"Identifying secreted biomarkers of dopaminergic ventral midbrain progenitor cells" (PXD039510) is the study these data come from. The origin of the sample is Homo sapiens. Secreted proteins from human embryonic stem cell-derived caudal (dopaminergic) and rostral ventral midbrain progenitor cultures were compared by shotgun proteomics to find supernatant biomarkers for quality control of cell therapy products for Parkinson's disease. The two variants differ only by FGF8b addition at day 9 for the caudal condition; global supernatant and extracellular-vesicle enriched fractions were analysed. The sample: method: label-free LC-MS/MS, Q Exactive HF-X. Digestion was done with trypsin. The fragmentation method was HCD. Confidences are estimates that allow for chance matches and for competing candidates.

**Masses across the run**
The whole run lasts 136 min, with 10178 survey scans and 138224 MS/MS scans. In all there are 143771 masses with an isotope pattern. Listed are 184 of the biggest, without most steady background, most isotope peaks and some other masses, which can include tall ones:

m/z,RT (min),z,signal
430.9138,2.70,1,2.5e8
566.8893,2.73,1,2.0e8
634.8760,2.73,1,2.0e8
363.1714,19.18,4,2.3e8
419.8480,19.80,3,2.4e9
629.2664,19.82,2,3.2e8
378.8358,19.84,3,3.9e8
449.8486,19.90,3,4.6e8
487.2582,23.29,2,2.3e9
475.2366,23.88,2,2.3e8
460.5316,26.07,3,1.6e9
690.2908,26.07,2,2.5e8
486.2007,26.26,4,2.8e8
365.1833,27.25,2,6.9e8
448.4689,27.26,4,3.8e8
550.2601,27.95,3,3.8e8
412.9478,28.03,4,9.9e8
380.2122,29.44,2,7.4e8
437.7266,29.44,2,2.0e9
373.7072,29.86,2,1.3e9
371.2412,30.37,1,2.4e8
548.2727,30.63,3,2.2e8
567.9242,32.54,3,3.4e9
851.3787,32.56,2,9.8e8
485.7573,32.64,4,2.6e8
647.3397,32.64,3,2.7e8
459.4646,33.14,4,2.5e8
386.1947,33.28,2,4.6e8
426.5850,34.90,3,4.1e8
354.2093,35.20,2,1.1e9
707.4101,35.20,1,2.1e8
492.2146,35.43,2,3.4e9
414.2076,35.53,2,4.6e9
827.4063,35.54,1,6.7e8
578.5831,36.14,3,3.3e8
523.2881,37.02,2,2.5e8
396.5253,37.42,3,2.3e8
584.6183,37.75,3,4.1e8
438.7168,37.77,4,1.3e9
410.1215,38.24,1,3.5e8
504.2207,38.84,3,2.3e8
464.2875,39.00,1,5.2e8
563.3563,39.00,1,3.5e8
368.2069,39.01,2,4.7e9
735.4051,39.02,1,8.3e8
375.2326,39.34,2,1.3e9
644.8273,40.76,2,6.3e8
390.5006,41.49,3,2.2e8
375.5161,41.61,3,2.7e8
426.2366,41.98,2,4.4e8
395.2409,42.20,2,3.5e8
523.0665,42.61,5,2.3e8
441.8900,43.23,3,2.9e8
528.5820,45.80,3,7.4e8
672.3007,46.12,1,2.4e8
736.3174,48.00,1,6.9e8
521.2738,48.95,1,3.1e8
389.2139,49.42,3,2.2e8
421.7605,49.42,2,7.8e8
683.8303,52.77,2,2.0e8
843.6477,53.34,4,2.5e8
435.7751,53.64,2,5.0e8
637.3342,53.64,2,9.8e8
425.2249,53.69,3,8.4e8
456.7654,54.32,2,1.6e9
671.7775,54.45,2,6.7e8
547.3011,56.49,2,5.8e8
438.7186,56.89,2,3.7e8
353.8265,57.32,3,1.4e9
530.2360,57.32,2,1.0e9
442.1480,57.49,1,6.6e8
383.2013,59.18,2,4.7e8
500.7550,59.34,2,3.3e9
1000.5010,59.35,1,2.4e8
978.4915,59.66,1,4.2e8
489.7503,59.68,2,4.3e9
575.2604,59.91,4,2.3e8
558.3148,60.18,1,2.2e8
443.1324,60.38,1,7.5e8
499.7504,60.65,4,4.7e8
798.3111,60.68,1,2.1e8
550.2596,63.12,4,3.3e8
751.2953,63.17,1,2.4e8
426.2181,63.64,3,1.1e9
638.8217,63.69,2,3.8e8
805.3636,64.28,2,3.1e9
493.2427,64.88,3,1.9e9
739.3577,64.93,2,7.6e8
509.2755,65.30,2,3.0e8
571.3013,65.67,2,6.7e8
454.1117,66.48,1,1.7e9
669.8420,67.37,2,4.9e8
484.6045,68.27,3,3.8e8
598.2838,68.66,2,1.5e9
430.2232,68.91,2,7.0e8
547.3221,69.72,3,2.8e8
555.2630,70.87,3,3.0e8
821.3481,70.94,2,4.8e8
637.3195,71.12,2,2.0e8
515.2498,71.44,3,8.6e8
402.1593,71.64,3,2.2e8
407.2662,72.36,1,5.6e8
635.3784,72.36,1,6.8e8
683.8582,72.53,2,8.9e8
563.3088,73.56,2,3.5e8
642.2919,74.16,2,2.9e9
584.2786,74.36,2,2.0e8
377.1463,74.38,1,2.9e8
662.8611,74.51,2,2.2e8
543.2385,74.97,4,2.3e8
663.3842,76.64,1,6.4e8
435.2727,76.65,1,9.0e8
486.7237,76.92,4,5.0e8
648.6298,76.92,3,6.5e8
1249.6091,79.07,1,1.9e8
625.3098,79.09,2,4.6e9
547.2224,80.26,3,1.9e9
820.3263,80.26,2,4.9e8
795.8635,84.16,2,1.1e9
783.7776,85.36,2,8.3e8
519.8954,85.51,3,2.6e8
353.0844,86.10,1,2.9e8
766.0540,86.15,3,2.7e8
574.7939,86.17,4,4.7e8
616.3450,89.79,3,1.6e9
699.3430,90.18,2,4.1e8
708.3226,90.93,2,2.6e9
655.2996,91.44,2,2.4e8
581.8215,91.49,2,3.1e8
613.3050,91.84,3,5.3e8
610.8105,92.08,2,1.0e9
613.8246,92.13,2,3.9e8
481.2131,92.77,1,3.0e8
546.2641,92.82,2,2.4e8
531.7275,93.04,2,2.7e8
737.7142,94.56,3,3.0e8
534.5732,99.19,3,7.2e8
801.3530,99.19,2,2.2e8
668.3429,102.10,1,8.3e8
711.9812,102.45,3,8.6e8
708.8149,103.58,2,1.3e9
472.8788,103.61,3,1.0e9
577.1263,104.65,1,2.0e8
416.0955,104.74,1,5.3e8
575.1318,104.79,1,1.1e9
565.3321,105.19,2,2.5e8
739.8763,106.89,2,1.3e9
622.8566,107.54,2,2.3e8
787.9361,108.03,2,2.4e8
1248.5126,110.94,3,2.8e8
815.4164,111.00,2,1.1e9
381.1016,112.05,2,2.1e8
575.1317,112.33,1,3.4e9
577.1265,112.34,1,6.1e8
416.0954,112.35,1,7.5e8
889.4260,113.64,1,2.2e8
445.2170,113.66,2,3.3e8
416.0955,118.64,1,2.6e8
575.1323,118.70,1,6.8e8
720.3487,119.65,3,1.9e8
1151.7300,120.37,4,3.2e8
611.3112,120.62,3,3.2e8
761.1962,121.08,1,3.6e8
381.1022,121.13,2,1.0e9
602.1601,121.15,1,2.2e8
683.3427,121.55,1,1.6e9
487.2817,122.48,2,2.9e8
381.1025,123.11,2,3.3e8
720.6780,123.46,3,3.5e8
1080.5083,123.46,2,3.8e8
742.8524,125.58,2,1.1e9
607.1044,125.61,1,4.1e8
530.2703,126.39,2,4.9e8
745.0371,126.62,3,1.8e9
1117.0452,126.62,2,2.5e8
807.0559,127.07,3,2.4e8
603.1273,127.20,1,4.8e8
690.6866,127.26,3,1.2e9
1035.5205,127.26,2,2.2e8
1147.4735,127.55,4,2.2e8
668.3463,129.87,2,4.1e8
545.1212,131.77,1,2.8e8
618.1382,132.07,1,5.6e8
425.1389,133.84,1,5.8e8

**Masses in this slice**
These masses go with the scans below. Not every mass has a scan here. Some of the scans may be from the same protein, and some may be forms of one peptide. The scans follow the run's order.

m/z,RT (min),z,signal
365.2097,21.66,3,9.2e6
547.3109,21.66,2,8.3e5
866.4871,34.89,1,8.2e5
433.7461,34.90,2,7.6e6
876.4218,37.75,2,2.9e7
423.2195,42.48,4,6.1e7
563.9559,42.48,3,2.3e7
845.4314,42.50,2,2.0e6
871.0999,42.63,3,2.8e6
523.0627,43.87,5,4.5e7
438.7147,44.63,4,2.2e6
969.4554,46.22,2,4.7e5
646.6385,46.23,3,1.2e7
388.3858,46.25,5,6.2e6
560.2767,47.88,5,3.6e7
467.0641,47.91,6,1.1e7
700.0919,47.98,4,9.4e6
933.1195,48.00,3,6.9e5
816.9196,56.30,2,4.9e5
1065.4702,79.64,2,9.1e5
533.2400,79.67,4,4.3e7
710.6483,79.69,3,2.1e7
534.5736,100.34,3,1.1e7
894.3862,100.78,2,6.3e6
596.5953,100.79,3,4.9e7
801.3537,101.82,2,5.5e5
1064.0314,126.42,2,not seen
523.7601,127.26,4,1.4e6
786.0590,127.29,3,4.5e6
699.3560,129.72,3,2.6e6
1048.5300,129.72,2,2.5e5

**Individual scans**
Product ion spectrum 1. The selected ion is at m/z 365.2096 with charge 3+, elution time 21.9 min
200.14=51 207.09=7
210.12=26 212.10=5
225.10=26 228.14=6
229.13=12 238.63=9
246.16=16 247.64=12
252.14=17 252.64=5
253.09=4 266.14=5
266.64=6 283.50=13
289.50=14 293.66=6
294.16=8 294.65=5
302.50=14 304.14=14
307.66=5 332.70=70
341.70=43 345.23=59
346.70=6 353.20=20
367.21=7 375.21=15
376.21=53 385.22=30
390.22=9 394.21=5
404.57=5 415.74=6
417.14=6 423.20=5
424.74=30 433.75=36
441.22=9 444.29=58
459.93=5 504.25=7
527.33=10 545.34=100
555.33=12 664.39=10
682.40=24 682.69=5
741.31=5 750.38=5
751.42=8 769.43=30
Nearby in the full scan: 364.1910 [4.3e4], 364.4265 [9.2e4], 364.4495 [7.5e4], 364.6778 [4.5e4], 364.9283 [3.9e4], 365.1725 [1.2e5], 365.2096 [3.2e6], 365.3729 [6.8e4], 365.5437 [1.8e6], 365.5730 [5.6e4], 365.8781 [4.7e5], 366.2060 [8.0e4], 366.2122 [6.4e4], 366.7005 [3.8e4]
Sequences that fit:
1. QVPSHTVVAR, almost certain
Marked peaks: y2 246.16, y3 345.23, y4 444.29, y5 545.34, y6 682.40, y6^2 341.70, y7 769.43, y7^2 385.22, y8^2 433.75, y8^3 289.50, b2 228.14, b7^2 375.21, b8^2 424.74, y2-NH3 229.13, y5-H2O 527.33, y6-H2O 664.39, y6-H2O^2 332.70, y7-H2O 751.42, y7-H2O^2 376.21, b2-H2O 210.12, b4-H2O 394.21, b5-H2O^2 266.14, b8-H2O^2 415.74, a2 200.14, int. SH-H2O 207.09, int. SH 225.10, int. PSHT 423.20

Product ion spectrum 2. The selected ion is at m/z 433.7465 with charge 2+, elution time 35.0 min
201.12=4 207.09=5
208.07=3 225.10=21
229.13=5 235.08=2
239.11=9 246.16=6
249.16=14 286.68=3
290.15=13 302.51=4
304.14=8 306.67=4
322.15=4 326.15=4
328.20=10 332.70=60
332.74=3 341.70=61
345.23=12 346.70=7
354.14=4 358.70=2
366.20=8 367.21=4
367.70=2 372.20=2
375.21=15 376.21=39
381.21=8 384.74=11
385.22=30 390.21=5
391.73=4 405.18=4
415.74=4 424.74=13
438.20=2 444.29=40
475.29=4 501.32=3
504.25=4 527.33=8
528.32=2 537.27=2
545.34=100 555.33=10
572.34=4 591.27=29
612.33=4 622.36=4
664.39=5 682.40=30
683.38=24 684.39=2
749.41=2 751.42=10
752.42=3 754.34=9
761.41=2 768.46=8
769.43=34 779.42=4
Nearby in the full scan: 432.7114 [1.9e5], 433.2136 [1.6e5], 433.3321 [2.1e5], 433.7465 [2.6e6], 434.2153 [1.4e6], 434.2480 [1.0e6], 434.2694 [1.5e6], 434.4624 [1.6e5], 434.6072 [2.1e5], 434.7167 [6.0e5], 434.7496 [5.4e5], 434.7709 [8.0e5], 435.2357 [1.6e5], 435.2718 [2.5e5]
Compared with scan 1, this peptide measures about 227.13 Da lighter. Recurring here: scan 1's y2, y3, y4, y5, y6, y6^2, y7 and y7^2.
Sequences that fit:
1. PSHTVVAR, almost certain
Marked peaks: y2 246.16, y3 345.23, y4 444.29, y5 545.34, y6 682.40, y6^2 341.70, y7 769.43, y7^2 385.22, b3 322.15, y2-NH3 229.13, y3-NH3 328.20, y5-H2O 527.33, y6-H2O 664.39, y6-H2O^2 332.70, y7-H2O 751.42, y7-H2O^2 376.21, b3-H2O 304.14, b5-H2O 504.25, prec-H2O^2 424.74, int. TV 201.12, int. SH-H2O 207.09, int. SH 225.10, int. HT 239.11, int. SHT 326.15

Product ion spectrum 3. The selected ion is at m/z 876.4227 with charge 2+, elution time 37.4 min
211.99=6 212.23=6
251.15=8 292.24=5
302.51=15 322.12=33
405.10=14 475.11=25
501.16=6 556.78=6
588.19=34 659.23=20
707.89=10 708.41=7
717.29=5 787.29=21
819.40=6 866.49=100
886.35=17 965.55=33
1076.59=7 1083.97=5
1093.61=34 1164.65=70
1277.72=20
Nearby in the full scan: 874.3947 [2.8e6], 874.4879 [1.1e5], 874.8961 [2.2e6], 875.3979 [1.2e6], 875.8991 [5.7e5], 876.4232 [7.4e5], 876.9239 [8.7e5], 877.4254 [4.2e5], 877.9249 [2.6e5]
Sequences that fit:
1. DC[Cysteinyl]HLAQVPSHTVVAR, about even
Marked peaks: y8 866.49, y9 965.55, y10 1093.61, y11 1164.65, y12 1277.72, y13^2 707.89, b3 475.11, b4 588.19, b5 659.23, b6 787.29, b7 886.35, y10-NH3 1076.59, int. HL 251.15

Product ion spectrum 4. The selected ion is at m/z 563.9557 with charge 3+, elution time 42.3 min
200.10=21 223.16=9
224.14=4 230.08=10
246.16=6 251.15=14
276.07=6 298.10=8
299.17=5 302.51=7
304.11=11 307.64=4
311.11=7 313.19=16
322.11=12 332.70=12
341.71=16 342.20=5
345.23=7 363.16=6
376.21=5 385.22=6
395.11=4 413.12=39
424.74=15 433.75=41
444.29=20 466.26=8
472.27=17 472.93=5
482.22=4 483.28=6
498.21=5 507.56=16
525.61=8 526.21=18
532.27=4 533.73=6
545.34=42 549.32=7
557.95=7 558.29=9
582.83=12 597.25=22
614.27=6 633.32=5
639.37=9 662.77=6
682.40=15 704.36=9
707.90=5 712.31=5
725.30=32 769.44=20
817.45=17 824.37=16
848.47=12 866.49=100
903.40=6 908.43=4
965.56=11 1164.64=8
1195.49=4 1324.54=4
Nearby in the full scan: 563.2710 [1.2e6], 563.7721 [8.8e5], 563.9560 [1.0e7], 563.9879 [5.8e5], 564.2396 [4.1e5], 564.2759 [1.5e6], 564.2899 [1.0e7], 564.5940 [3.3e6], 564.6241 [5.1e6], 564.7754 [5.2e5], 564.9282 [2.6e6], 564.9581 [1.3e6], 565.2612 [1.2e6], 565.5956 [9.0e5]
Against scan 1, this peptide measures about 596.24 Da heavier. Shared peaks include that scan's y3, y4, y5, y6, y6^2, y7, y7^2 and y8^2. Shifted by that mass: that scan's b2 to 824.37 (b7 here).
Sequences that fit:
1. DC[Carbamidomethyl]HLAQVPSHTVVAR, almost certain
Marked peaks: y2 246.16, y3 345.23, y4 444.29, y5 545.34, y6 682.40, y6^2 341.71, y7 769.44, y7^2 385.22, y8 866.49, y8^2 433.75, y9 965.56, y9^2 483.28, y11^2 582.83, y12^2 639.37, y13^2 707.90, y13^3 472.27, y14^3 525.61, b2 276.07, b3 413.12, b4 526.21, b5 597.25, b6 725.30, b6^2 363.16, b7 824.37, y6-H2O^2 332.70, y7-H2O^2 376.21, y8-H2O 848.47, y8-H2O^2 424.74, b3-H2O 395.11, a4 498.21, prec-H2O^3 557.95, int. AQ 200.10, int. HL-CO 223.16, int. HL 251.15, int. C[Carbamidomethyl]H 298.10, int. AQV 299.17, int. LAQ 313.19, int. C[Carbamidomethyl]HLA 482.22, prec-H2O^3 13C 558.29

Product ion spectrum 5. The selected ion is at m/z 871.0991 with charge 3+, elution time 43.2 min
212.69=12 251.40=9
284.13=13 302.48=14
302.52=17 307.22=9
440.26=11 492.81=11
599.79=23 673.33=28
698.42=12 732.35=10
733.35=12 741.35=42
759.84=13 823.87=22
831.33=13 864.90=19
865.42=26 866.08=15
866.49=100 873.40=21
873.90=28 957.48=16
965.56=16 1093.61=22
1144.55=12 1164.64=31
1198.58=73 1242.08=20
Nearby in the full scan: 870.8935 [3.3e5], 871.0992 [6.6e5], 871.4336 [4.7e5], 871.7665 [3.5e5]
Sequences that fit:
1. KPVDEYKDC[Cysteinyl]HLAQVPSHTVVAR, less likely
Marked peaks: y8 866.49, y9 965.56, y10 1093.61, y11 1164.64, y21^2 1242.08, b4 440.26, b6 732.35, b12^2 759.84, b13^2 823.87, b14^2 873.40, b3-H2O 307.22, b8-H2O 957.48, b14-NH3^2 864.90, prec-NH3^3 865.42, b14^2 13C 873.90

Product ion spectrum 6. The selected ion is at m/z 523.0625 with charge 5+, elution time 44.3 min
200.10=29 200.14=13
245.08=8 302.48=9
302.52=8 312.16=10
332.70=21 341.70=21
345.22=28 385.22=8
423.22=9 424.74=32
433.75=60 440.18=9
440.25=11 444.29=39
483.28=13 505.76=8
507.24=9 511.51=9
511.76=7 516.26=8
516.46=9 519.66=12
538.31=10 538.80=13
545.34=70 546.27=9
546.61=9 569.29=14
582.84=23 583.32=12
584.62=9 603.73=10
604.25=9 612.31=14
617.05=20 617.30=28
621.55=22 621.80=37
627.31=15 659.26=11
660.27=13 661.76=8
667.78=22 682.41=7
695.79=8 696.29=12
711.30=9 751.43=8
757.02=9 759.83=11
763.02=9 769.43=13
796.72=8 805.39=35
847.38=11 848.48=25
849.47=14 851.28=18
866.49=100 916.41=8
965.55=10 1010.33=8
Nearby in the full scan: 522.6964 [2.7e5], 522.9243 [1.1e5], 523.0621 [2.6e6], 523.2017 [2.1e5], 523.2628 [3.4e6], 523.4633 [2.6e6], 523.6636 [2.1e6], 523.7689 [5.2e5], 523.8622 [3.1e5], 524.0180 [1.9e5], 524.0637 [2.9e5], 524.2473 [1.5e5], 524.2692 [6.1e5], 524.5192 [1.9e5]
Compared with scan 4, the neutral mass is about 921.43 Da heavier. The peaks in common include that scan's y6, y6^2, y7, y7^2, y8, y8^2, y9 and y9^2.
Sequences that fit:
1. KPVDEYKDC[Cysteinyl]HLAQVPSHTVVAR, highly likely
Marked peaks: y3 345.22, y4 444.29, y5 545.34, y6 682.41, y6^2 341.70, y7 769.43, y7^2 385.22, y8 866.49, y8^2 433.75, y9 965.55, y9^2 483.28, y14^3 546.27, y15^3 584.62, y16^3 627.31, y19^3 763.02, b4 440.25, b5 569.29, b10^2 667.78, b12^2 759.83, y6-H2O^2 332.70, y7-H2O 751.43, y8-H2O 848.48, y8-NH3 849.47, y8-H2O^2 424.74, y10-H2O^2 538.31, y10-NH3^2 538.80, b4-NH3 423.22, b10-NH3^2 659.26, prec-NH3^5 519.66, int. AQ 200.10, int. DE 245.08, int. PVD 312.16

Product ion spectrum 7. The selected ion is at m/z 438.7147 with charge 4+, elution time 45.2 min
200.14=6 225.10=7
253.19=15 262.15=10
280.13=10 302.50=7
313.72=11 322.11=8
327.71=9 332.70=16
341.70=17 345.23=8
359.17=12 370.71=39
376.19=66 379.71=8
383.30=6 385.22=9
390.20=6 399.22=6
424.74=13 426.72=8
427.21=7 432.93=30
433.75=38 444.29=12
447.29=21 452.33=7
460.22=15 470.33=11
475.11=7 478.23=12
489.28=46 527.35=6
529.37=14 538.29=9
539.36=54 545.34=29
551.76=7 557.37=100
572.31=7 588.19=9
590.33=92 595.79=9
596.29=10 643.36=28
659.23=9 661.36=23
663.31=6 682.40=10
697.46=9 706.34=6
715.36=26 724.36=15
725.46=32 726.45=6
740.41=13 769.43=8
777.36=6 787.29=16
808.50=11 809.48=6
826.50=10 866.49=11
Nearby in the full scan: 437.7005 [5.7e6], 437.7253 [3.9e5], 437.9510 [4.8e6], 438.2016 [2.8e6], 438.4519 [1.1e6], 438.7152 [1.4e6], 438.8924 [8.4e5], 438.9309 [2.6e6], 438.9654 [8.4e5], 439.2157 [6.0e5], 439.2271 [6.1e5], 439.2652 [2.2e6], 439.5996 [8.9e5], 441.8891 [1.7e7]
Relative to scan 4, this peptide measures about 61.98 Da heavier. Shared peaks include scan 4's y4, y5, y6, y6^2, y7, y7^2, y8 and y8^2. Moved by the same mass: scan 4's b3 to 475.11, b4 to 588.19, b5 to 659.23, b6 to 787.29.
Sequences that fit:
1. DC[Cysteinyl]HLAQVPSHTVVAR, highly likely
Marked peaks: y3 345.23, y4 444.29, y5 545.34, y6 682.40, y6^2 341.70, y7 769.43, y7^2 385.22, y8 866.49, y8^2 433.75, b3 475.11, b4 588.19, b5 659.23, b6 787.29, y6-H2O^2 332.70, y8-H2O^2 424.74

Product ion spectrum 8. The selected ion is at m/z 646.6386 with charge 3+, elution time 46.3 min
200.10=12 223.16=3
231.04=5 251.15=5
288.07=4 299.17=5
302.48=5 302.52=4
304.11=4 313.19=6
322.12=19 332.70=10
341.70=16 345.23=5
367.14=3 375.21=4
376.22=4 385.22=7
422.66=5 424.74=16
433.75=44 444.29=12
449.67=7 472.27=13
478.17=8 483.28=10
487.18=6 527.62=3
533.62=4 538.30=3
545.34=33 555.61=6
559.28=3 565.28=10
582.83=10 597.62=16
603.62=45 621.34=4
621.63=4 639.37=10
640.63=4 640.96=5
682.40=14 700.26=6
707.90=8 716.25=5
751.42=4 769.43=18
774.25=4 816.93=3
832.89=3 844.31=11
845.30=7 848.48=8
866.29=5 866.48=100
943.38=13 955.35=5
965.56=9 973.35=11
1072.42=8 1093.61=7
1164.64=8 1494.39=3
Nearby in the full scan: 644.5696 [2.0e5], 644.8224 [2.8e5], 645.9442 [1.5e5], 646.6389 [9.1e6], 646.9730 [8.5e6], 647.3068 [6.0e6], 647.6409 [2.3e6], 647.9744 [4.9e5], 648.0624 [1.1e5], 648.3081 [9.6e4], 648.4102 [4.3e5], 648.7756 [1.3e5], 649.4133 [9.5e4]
Compared with scan 4, this peptide measures about 248.05 Da heavier. Recurring here: scan 4's y8, y8^2, y9, y9^2, y11^2, y12^2, y13^2 and y13^3. Moved by the same mass, divided by the ion's charge: that scan's b4 to 774.25, b5 to 845.30, b6 to 973.35, b6^2 to 487.18, b7 to 1072.42.
Sequences that fit:
1. DC[Glutathione]HLAQVPSHTVVAR, highly likely
Marked peaks: y3 345.23, y4 444.29, y5 545.34, y6 682.40, y6^2 341.70, y7 769.43, y7^2 385.22, y8 866.48, y8^2 433.75, y9 965.56, y9^2 483.28, y10 1093.61, y11 1164.64, y11^2 582.83, y12^2 639.37, y13^2 707.90, y13^3 472.27, b4 774.25, b5 845.30, b6 973.35, b6^2 487.18, b7 1072.42, y6-H2O^2 332.70, y7-H2O 751.42, y7-H2O^2 376.22, y8-H2O 848.48, y8-H2O^2 424.74, y10-H2O^2 538.30, b6-H2O 955.35, b6-H2O^2 478.17, prec-H2O^3 640.63, prec-NH3^3 640.96, int. AQ 200.10, int. HL-CO 223.16, int. HL 251.15, int. AQV 299.17, int. LAQ 313.19, int. PSHTVV 621.34

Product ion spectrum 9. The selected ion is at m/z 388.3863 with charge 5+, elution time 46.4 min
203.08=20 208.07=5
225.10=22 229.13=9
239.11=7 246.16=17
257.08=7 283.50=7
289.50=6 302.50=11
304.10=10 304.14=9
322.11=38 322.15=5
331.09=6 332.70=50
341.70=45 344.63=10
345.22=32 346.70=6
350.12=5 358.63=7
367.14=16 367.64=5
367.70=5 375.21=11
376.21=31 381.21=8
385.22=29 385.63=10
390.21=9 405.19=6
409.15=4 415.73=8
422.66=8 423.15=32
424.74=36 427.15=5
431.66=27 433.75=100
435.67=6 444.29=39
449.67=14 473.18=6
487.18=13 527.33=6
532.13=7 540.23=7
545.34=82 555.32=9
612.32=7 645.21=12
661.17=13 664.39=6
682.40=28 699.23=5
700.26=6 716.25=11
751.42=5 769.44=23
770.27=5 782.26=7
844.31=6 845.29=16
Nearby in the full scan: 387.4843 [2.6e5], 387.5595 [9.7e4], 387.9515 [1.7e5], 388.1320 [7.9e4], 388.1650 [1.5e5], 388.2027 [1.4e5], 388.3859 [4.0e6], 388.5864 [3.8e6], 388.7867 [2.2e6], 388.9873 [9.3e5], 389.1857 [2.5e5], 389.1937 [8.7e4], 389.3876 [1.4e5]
The same neutral mass as scan 8, at another charge and at about the same time. Shared peaks include that scan's y3, y4, y5, y6, y6^2, y7, y7^2 and y8^2.
Sequences that fit:
1. DC[Glutathione]HLAQVPSHTVVAR, highly likely
Marked peaks: y2 246.16, y3 345.22, y4 444.29, y5 545.34, y6 682.40, y6^2 341.70, y7 769.44, y7^2 385.22, y8^2 433.75, y8^3 289.50, b3 661.17, b3^2 331.09, b5 845.29, b5^2 423.15, b6^2 487.18, y2-NH3 229.13, y5-H2O 527.33, y6-H2O 664.39, y6-H2O^2 332.70, y7-H2O 751.42, y7-H2O^2 376.21, y8-H2O^2 424.74, int. SH 225.10, int. HT 239.11, int. PSH-H2O 304.14, int. PSH 322.15

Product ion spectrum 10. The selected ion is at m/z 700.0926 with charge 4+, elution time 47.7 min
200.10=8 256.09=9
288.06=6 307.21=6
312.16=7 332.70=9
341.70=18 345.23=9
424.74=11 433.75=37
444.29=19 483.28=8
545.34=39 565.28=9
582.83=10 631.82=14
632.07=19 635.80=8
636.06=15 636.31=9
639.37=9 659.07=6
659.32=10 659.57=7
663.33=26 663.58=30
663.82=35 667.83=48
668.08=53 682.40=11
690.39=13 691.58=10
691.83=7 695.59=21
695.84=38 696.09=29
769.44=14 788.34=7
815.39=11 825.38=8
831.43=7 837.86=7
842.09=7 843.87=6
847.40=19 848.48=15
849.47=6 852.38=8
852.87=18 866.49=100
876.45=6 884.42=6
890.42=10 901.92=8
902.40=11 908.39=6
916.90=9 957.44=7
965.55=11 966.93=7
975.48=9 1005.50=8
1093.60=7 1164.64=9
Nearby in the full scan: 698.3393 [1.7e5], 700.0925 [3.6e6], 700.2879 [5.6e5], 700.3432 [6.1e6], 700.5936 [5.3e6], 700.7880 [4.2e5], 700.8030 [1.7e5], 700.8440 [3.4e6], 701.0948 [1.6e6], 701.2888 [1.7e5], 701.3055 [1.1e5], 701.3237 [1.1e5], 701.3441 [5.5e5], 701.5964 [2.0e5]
Compared with scan 9, the neutral mass is about 859.45 Da heavier. Shared peaks include that scan's y3, y4, y5, y6, y6^2, y7 and y8^2. Shifted by that mass, divided by the ion's charge: scan 9's b5^2 to 852.87 (b12^2 here), b6^2 to 916.90 (b13^2 here).
Sequences that fit:
1. KPVDEYKDC[Glutathione]HLAQVPSHTVVAR, highly likely
Marked peaks: y3 345.23, y4 444.29, y5 545.34, y6 682.40, y6^2 341.70, y7 769.44, y8 866.49, y8^2 433.75, y9 965.55, y9^2 483.28, y10 1093.60, y11 1164.64, y11^2 582.83, y12^2 639.37, y21^3 890.42, b8 975.48, b12^2 852.87, b13^2 916.90, y6-H2O^2 332.70, y8-H2O 848.48, y8-H2O^2 424.74, b3-H2O 307.21, b12-H2O^2 843.87, b13-NH3^2 908.39, b14-H2O^2 957.44, prec-H2O^4 695.59, prec-NH3^4 695.84, int. AQ 200.10, int. PVD 312.16, prec-NH3^4 13C 696.09

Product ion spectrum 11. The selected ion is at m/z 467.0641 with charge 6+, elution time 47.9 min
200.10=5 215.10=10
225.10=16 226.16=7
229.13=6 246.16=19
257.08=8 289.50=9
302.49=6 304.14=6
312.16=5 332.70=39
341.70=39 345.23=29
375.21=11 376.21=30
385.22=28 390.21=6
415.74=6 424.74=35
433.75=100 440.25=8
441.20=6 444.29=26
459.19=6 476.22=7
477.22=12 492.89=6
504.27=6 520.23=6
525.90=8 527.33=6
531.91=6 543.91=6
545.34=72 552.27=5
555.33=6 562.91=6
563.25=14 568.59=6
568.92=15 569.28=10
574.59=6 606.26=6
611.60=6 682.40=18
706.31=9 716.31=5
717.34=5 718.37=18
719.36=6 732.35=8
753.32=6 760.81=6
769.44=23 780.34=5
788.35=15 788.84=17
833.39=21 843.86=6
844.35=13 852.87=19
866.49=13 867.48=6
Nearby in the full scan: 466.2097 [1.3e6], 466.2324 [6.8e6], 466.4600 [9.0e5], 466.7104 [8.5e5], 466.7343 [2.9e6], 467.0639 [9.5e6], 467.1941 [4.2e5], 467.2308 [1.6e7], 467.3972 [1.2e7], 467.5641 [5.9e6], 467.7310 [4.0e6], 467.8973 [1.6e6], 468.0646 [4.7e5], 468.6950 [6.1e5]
The same neutral mass as scan 10, at another charge and at about the same time. Recurring here: scan 10's y3, y4, y5, y6, y6^2, y7, y8 and y8^2.
Sequences that fit:
1. KPVDEYKDC[Glutathione]HLAQVPSHTVVAR, highly likely
Marked peaks: y2 246.16, y3 345.23, y4 444.29, y5 545.34, y6 682.40, y6^2 341.70, y7 769.44, y7^2 385.22, y8 866.49, y8^2 433.75, y8^3 289.50, b2 226.16, b4 440.25, b6 732.35, b10^2 760.81, b12^2 852.87, b12^3 568.92, b13^3 611.60, y2-NH3 229.13, y5-H2O 527.33, y6-H2O^2 332.70, y7-H2O^2 376.21, y8-H2O^2 424.74, b5-NH3 552.27, b12-H2O^2 843.86, b12-NH3^2 844.35, int. AQ 200.10, int. VD 215.10, int. SH 225.10, int. PVD 312.16, int. PVDE 441.20

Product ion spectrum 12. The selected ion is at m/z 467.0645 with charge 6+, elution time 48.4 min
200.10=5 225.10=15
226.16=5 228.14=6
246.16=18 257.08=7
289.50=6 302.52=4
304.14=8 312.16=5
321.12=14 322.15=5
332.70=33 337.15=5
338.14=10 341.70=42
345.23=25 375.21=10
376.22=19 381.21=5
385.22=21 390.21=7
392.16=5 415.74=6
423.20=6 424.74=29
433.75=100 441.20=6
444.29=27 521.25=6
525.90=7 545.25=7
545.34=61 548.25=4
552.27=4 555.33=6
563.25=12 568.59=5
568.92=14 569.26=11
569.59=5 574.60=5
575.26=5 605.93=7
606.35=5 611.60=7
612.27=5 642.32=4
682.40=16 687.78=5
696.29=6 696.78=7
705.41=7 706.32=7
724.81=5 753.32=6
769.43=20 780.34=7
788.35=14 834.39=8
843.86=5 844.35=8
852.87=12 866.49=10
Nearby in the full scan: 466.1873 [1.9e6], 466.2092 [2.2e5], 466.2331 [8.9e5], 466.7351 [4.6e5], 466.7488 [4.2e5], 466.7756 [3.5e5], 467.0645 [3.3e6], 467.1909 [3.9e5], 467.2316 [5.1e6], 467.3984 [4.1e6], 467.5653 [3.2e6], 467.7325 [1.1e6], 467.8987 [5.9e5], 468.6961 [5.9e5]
Same neutral mass as scan 10, at another charge. Recurring here: scan 10's y3, y4, y5, y6, y6^2, y7, y8 and y8^2.
Sequences that fit:
1. KPVDEYKDC[Glutathione]HLAQVPSHTVVAR, more likely than not
Marked peaks: y2 246.16, y3 345.23, y4 444.29, y5 545.34, y6 682.40, y6^2 341.70, y7 769.43, y7^2 385.22, y8 866.49, y8^2 433.75, y8^3 289.50, b2 226.16, b12^2 852.87, b12^3 568.92, b13^3 611.60, y6-H2O^2 332.70, y7-H2O^2 376.22, y8-H2O^2 424.74, b5-NH3 552.27, b12-NH3^2 844.35, int. AQ 200.10, int. SH 225.10, int. QV 228.14, int. PSH-H2O 304.14, int. PVD 312.16, int. PSH 322.15, int. PSHT 423.20, int. PVDE 441.20

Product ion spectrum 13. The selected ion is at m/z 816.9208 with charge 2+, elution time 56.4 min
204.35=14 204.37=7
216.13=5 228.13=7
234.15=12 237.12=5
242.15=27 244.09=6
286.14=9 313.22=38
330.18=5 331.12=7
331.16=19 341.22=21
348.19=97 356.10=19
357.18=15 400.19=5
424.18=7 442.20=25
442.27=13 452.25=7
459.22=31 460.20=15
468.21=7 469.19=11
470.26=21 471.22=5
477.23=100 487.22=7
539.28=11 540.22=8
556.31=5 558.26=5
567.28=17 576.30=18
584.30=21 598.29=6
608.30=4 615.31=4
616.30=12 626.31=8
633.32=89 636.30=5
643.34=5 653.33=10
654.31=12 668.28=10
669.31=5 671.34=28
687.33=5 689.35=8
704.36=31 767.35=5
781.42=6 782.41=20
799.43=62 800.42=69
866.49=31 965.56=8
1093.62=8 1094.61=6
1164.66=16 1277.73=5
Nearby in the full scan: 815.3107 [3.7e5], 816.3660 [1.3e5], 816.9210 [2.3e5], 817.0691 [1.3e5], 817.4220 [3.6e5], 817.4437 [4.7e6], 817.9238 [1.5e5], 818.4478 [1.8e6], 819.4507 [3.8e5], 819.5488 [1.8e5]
Relative to scan 4, the neutral mass is about 57.02 Da lighter. Shared peaks include scan 4's y8 and y9. Moved by the same mass: scan 4's b3 to 356.10, b4 to 469.19, b5 to 540.22, b6 to 668.28, b7 to 767.35.
Sequences that fit:
1. DCHLAQVPSHTVVAR, more likely than not
Marked peaks: y8 866.49, y9 965.56, y10 1093.62, y11 1164.66, y12 1277.73, b3 356.10, b4 469.19, b5 540.22, b6 668.28, b7 767.35, b8-NH3^2 424.18, b12-NH3^2 636.30

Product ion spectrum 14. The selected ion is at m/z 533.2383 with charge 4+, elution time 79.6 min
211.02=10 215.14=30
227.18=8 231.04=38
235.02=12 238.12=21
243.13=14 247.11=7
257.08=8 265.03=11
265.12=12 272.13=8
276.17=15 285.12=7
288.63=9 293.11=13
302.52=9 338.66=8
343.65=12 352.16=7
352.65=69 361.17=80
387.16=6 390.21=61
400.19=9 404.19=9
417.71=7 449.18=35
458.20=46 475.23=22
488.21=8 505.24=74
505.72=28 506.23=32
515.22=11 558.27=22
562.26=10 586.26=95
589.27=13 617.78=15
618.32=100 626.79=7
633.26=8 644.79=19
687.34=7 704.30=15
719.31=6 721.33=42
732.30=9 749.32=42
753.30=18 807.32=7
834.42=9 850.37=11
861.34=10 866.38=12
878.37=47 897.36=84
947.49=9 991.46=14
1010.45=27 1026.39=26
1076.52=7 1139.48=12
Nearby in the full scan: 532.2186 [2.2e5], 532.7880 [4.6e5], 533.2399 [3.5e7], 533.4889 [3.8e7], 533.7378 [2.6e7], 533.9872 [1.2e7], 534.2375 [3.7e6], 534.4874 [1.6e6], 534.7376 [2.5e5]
Sequences that fit:
1. ADRDQYELLC[Glutathione]LDNTR, less likely
Marked peaks: y2 276.17, y3 390.21, y4 505.24, y5 618.32, y6 1026.39, y7 1139.48, y8^2 626.79, b4 458.20, b5 586.26, b6 749.32, b7 878.37, b8 991.46, y4-NH3 488.21, y8-H2O^2 617.78, b5-NH3^2 285.12, b6-NH3 732.30, b7-NH3 861.34, a5 558.27, a6 721.33, a7 850.37, int. EL-CO 215.14, int. LL 227.18, int. EL 243.13, int. YE-CO 265.12, int. DR 272.13, int. YE 293.11, int. DRD 387.16, int. RDQ 400.19, int. DRDQ 515.22

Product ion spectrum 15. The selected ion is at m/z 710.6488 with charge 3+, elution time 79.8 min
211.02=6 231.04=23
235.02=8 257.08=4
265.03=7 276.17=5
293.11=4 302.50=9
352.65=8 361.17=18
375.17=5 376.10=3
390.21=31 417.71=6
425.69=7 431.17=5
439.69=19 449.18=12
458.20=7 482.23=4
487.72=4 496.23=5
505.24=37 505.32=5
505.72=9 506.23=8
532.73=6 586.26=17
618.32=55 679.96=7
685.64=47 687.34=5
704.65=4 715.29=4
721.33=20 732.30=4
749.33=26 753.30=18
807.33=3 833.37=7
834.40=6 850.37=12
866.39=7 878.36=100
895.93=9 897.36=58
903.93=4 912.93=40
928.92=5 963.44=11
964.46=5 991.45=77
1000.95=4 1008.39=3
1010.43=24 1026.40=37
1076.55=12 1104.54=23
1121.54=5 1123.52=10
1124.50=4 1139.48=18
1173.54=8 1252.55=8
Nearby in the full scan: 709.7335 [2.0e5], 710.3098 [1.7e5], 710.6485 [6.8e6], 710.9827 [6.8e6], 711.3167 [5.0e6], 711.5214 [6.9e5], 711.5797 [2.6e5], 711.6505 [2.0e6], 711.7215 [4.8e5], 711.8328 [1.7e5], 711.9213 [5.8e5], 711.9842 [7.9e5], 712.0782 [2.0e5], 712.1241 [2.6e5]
Sequences that fit:
1. ADRDQYELLC[Glutathione]LDNTR, highly likely
Marked peaks: y2 276.17, y3 390.21, y4 505.24, y5 618.32, y6 1026.40, y7 1139.48, b4 458.20, b5 586.26, b6 749.33, b6^2 375.17, b7 878.36, b7^2 439.69, b8 991.45, b8^2 496.23, b9 1104.54, y6-H2O 1008.39, y13-H2O^2 963.44, b6-NH3 732.30, b7-NH3^2 431.17, b8-NH3^2 487.72, a6 721.33, a7 850.37, prec-H2O^3 704.65, int. YE 293.11

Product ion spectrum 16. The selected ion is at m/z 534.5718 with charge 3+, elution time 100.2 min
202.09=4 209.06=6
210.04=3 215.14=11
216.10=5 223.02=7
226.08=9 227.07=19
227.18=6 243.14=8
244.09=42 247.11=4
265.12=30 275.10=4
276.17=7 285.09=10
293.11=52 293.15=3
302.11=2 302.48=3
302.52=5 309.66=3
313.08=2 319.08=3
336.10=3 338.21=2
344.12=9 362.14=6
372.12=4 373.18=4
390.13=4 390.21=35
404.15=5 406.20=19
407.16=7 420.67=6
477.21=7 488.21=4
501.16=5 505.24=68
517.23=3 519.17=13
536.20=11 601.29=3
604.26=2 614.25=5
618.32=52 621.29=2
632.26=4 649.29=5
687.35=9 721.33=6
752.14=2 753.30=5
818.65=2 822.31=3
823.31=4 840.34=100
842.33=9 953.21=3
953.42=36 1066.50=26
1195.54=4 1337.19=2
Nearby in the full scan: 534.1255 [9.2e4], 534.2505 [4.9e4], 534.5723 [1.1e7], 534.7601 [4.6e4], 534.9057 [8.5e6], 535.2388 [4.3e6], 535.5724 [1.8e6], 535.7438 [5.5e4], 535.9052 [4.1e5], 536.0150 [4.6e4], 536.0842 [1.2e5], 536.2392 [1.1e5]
Relative to scan 15, the neutral mass is about 528.23 Da lighter. The peaks in common include that scan's y2, y3, y4 and y5.
Sequences that fit:
1. DQYELLC[Cysteinyl]LDNTR, highly likely
Marked peaks: y2 276.17, y3 390.21, y4 505.24, y5 618.32, y5^2 309.66, y6 840.34, y6^2 420.67, y7 953.42, y7^2 477.21, y8 1066.50, y9 1195.54, b2 244.09, b3 407.16, b4 536.20, b5 649.29, y3-NH3 373.18, y4-NH3 488.21, y5-NH3 601.29, y6-NH3 823.31, b2-H2O 226.08, b2-NH3 227.07, b3-NH3 390.13, b4-NH3 519.17, b5-NH3 632.26, a2 216.10, int. EL-CO 215.14, int. LL 227.18, int. EL 243.14, int. YE-CO 265.12, int. YE-H2O 275.10, int. YE 293.11, int. LC[Cysteinyl] 336.10, int. YEL 406.20

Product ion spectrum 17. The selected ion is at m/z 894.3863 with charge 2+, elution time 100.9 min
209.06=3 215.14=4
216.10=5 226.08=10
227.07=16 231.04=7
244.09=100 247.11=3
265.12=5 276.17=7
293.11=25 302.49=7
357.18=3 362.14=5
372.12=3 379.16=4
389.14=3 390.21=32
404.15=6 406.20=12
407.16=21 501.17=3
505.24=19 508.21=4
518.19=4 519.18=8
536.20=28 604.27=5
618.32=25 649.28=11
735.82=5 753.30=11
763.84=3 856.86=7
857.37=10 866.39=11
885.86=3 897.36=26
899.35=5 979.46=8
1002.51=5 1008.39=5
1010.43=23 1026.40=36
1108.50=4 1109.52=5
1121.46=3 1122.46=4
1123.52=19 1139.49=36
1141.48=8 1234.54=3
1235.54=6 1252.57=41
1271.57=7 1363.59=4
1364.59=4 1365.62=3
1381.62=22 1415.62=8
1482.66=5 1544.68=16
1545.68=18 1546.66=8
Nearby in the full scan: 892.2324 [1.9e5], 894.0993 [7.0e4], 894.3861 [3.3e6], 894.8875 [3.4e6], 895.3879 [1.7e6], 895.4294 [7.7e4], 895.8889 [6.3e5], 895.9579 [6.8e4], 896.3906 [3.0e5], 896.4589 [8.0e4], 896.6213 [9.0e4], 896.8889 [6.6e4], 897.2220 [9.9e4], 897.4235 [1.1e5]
Relative to scan 15, this peptide measures about 342.17 Da lighter. The peaks in common include scan 15's y2, y3, y4, y5, y6 and y7. Shifted by that mass: scan 15's b5 to 244.09 (b2 here), b6 to 407.16 (b3 here), b7 to 536.20 (b4 here), b8 to 649.28 (b5 here).
Sequences that fit:
1. DQYELLC[Glutathione]LDNTR, highly likely
Marked peaks: y2 276.17, y3 390.21, y4 505.24, y5 618.32, y6 1026.40, y7 1139.49, y8 1252.57, y9 1381.62, y10 1544.68, b2 244.09, b3 407.16, b4 536.20, b5 649.28, y6-H2O 1008.39, y7-NH3 1122.46, y8-H2O 1234.54, y8-NH3 1235.54, y9-H2O 1363.59, y9-NH3 1364.59, y10-H2O^2 763.84, b2-H2O 226.08, b2-NH3 227.07, b3-H2O 389.14, b4-H2O 518.19, b4-NH3 519.18, a2 216.10, a3 379.16, a4 508.21, prec-NH3^2 885.86, int. YE-CO 265.12, int. YE 293.11, int. YEL 406.20, y10 13C 1545.68

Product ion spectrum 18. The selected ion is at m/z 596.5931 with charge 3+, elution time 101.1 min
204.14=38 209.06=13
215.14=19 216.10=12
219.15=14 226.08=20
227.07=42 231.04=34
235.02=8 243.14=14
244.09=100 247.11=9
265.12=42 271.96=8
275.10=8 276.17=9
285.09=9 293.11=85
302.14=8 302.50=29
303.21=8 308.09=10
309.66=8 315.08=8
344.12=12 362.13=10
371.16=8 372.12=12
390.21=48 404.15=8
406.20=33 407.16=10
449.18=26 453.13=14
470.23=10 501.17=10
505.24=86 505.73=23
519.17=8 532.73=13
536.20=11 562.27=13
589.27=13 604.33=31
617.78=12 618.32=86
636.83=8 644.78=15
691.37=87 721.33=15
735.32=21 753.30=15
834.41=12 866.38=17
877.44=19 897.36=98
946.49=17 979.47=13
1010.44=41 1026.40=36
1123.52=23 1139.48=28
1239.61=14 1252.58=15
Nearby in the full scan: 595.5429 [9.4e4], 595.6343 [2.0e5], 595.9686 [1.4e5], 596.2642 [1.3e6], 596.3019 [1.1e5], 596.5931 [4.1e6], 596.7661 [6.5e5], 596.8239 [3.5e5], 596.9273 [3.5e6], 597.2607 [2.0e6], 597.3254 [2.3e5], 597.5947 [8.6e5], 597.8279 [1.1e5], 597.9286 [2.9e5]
Same neutral mass as scan 17, in a different charge state and at about the same time. Shared peaks include that scan's b4, y2, y3, y4, y5, y6, y7 and y8.
Sequences that fit:
1. DQYELLC[Glutathione]LDNTR, highly likely
Marked peaks: y2 276.17, y3 390.21, y4 505.24, y5 618.32, y5^2 309.66, y6 1026.40, y7 1139.48, y8 1252.58, b2 244.09, b3 407.16, b4 536.20, y8-H2O^2 617.78, b2-H2O 226.08, b2-NH3 227.07, b4-NH3 519.17, a2 216.10, int. YEL 406.20

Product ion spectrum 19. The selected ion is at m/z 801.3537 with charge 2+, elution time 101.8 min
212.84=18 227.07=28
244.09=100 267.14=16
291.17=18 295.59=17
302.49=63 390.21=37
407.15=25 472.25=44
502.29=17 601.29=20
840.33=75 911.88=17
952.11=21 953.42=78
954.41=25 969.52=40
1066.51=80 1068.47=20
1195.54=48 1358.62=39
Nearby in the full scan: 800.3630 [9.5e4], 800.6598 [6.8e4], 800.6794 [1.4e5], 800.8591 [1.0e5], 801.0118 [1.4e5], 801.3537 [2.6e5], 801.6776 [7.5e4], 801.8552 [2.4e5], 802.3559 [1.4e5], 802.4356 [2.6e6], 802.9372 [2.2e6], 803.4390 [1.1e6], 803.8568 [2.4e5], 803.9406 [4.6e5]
The same neutral mass as scan 16, in a different charge state, but 2 min later. Shared peaks include scan 16's b2, b3, y3, y6, y7, y8 and y9.
Sequences that fit:
1. DQYELLC[Cysteinyl]LDNTR, highly likely
Marked peaks: y3 390.21, y6 840.33, y7 953.42, y8 1066.51, y9 1195.54, y10 1358.62, b2 244.09, b3 407.15, y5-NH3 601.29, b2-NH3 227.07

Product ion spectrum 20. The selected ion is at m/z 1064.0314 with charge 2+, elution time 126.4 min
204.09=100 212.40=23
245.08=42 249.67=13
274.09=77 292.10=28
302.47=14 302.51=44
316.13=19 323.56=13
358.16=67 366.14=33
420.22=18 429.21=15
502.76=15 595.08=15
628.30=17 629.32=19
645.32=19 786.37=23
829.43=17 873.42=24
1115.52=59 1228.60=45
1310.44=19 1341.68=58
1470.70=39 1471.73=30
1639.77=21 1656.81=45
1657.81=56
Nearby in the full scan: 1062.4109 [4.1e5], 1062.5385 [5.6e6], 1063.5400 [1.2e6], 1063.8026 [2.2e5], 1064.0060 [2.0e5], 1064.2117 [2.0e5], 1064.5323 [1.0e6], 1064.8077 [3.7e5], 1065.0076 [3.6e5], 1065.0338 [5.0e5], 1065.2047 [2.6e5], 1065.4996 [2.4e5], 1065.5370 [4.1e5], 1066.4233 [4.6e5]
Sequences that fit:
1. EDLIWELLNQAQEH[Carbamidomethyl]FGK, more likely than not
2. EDLIWELLNQAQEHFGK[Carbamidomethyl], less likely
The fragments leave the site open.
Marked peaks, assuming the first: y7 873.42, y9 1115.52, y10 1228.60, y11 1341.68, y13 1656.81, b2 245.08, b3 358.16, b6 786.37, y13-NH3 1639.77, int. IWE 429.21, y13 13C 1657.81

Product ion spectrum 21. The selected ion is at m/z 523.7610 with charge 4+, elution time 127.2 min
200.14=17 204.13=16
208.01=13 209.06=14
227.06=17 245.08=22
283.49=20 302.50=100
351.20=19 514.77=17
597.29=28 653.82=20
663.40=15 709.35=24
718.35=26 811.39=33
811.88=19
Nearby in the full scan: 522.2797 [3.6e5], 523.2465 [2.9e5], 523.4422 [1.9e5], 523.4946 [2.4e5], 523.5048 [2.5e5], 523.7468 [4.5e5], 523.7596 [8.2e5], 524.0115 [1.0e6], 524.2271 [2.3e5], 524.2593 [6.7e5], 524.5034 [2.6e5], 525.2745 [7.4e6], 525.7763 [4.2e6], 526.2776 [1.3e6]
Sequences that fit:
1. EDLIWELLNQAQEHFGK, carrying a sodium ion in place of a proton (+21.982 Da) at an undetermined site, about even
Marked peaks: y2 204.13, y3 351.20, y10^2 597.29, y11^2 653.82, y12^2 718.35, y13^2 811.39, b2 245.08, y12-H2O^2 709.35, b2-H2O 227.06

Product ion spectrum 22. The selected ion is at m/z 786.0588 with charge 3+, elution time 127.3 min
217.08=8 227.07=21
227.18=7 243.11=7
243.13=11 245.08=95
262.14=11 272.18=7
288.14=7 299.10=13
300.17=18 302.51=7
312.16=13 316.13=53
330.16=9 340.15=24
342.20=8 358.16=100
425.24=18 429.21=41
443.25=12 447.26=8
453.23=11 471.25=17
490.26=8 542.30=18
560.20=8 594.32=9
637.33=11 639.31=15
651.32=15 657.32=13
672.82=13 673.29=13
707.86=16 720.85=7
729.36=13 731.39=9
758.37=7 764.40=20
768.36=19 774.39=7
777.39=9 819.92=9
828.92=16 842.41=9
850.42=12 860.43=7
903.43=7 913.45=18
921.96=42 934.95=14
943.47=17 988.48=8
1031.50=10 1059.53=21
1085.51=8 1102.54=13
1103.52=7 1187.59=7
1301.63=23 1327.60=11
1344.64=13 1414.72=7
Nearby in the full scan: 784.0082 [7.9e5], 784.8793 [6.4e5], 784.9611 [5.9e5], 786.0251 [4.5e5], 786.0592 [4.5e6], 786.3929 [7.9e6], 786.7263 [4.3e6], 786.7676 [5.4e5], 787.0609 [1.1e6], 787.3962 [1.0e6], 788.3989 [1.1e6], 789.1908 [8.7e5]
Sequences that fit: no peptide assigned

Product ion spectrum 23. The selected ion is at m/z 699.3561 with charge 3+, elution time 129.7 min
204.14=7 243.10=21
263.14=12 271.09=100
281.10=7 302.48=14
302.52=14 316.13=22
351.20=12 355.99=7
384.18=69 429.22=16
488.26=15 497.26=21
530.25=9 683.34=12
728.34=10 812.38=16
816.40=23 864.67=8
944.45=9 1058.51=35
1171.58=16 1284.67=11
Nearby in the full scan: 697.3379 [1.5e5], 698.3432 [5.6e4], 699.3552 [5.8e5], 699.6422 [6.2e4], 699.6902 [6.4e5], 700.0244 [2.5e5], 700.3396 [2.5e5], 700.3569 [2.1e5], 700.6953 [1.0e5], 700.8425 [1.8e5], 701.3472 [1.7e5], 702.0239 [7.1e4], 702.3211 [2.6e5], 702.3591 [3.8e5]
Sequences that fit:
1. [Delta:H(2)C(2)]-EDLIWELLNQAQEHFGK, highly likely
Marked peaks: y2 204.14, y3 351.20, y4 488.26, y7 816.40, y8 944.45, y9 1058.51, y10 1171.58, y11 1284.67, b2 271.09, b3 384.18, b4 497.26, b5 683.34, b6 812.38, y6-NH3 728.34, a2 243.10, int. WE 316.13, int. IWE 429.22

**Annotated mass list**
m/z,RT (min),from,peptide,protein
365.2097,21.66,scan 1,QVPSHTVVAR,TF
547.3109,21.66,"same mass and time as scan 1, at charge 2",QVPSHTVVAR,TF
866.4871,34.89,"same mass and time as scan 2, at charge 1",PSHTVVAR,TF
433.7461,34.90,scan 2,PSHTVVAR,TF
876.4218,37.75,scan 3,DC[Cysteinyl]HLAQVPSHTVVAR (only a guess),"TF, if the peptide is right"
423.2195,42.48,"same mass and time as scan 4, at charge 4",DC[Carbamidomethyl]HLAQVPSHTVVAR,TF
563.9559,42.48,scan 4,DC[Carbamidomethyl]HLAQVPSHTVVAR,TF
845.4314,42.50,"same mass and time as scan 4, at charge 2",DC[Carbamidomethyl]HLAQVPSHTVVAR,TF
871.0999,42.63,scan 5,KPVDEYKDC[Cysteinyl]HLAQVPSHTVVAR (only a guess),"TF, if the peptide is right"
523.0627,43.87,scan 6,KPVDEYKDC[Cysteinyl]HLAQVPSHTVVAR,TF
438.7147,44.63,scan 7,DC[Cysteinyl]HLAQVPSHTVVAR,TF
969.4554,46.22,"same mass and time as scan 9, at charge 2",DC[Glutathione]HLAQVPSHTVVAR,TF
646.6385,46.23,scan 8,DC[Glutathione]HLAQVPSHTVVAR,TF
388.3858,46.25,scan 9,DC[Glutathione]HLAQVPSHTVVAR,TF
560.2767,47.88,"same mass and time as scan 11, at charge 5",KPVDEYKDC[Glutathione]HLAQVPSHTVVAR,TF
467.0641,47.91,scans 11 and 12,KPVDEYKDC[Glutathione]HLAQVPSHTVVAR,TF
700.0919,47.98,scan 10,KPVDEYKDC[Glutathione]HLAQVPSHTVVAR,TF
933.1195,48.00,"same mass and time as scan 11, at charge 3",KPVDEYKDC[Glutathione]HLAQVPSHTVVAR,TF
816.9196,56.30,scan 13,DCHLAQVPSHTVVAR (uncertain),"TF, if the peptide is right"
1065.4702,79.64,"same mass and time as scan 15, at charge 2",ADRDQYELLC[Glutathione]LDNTR,TF
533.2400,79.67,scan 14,ADRDQYELLC[Glutathione]LDNTR (only a guess),"TF, if the peptide is right"
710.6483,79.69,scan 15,ADRDQYELLC[Glutathione]LDNTR,TF
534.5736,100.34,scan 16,DQYELLC[Cysteinyl]LDNTR,TF
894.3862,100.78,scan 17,DQYELLC[Glutathione]LDNTR,TF
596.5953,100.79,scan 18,DQYELLC[Glutathione]LDNTR,TF
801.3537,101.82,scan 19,DQYELLC[Cysteinyl]LDNTR,TF
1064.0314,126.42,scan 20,EDLIWELLNQAQEH[Carbamidomethyl]FGK (uncertain),"TF, if the peptide is right"
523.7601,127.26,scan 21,EDLIWELLNQAQEHFGK with a sodium ion in place of a proton (+21.982 Da) (unlocalised) (only a guess),"TF, if the peptide is right"
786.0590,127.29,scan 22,no label,-
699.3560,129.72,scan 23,[Delta:H(2)C(2)]-EDLIWELLNQAQEHFGK,TF
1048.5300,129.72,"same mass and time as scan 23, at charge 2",[Delta:H(2)C(2)]-EDLIWELLNQAQEHFGK,TF

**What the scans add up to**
- Scans 1, 2, 4, 6, 7, 8, 9, 10, 11, 15, 16, 17, 18, 19 and 23: 7 peptides of Serotransferrin (TF, P02787). These scans cover residues 237-273 and 279-295 of its 698 residues. Scans 3, 5, 12, 13, 14, 20 and 21 may belong here too.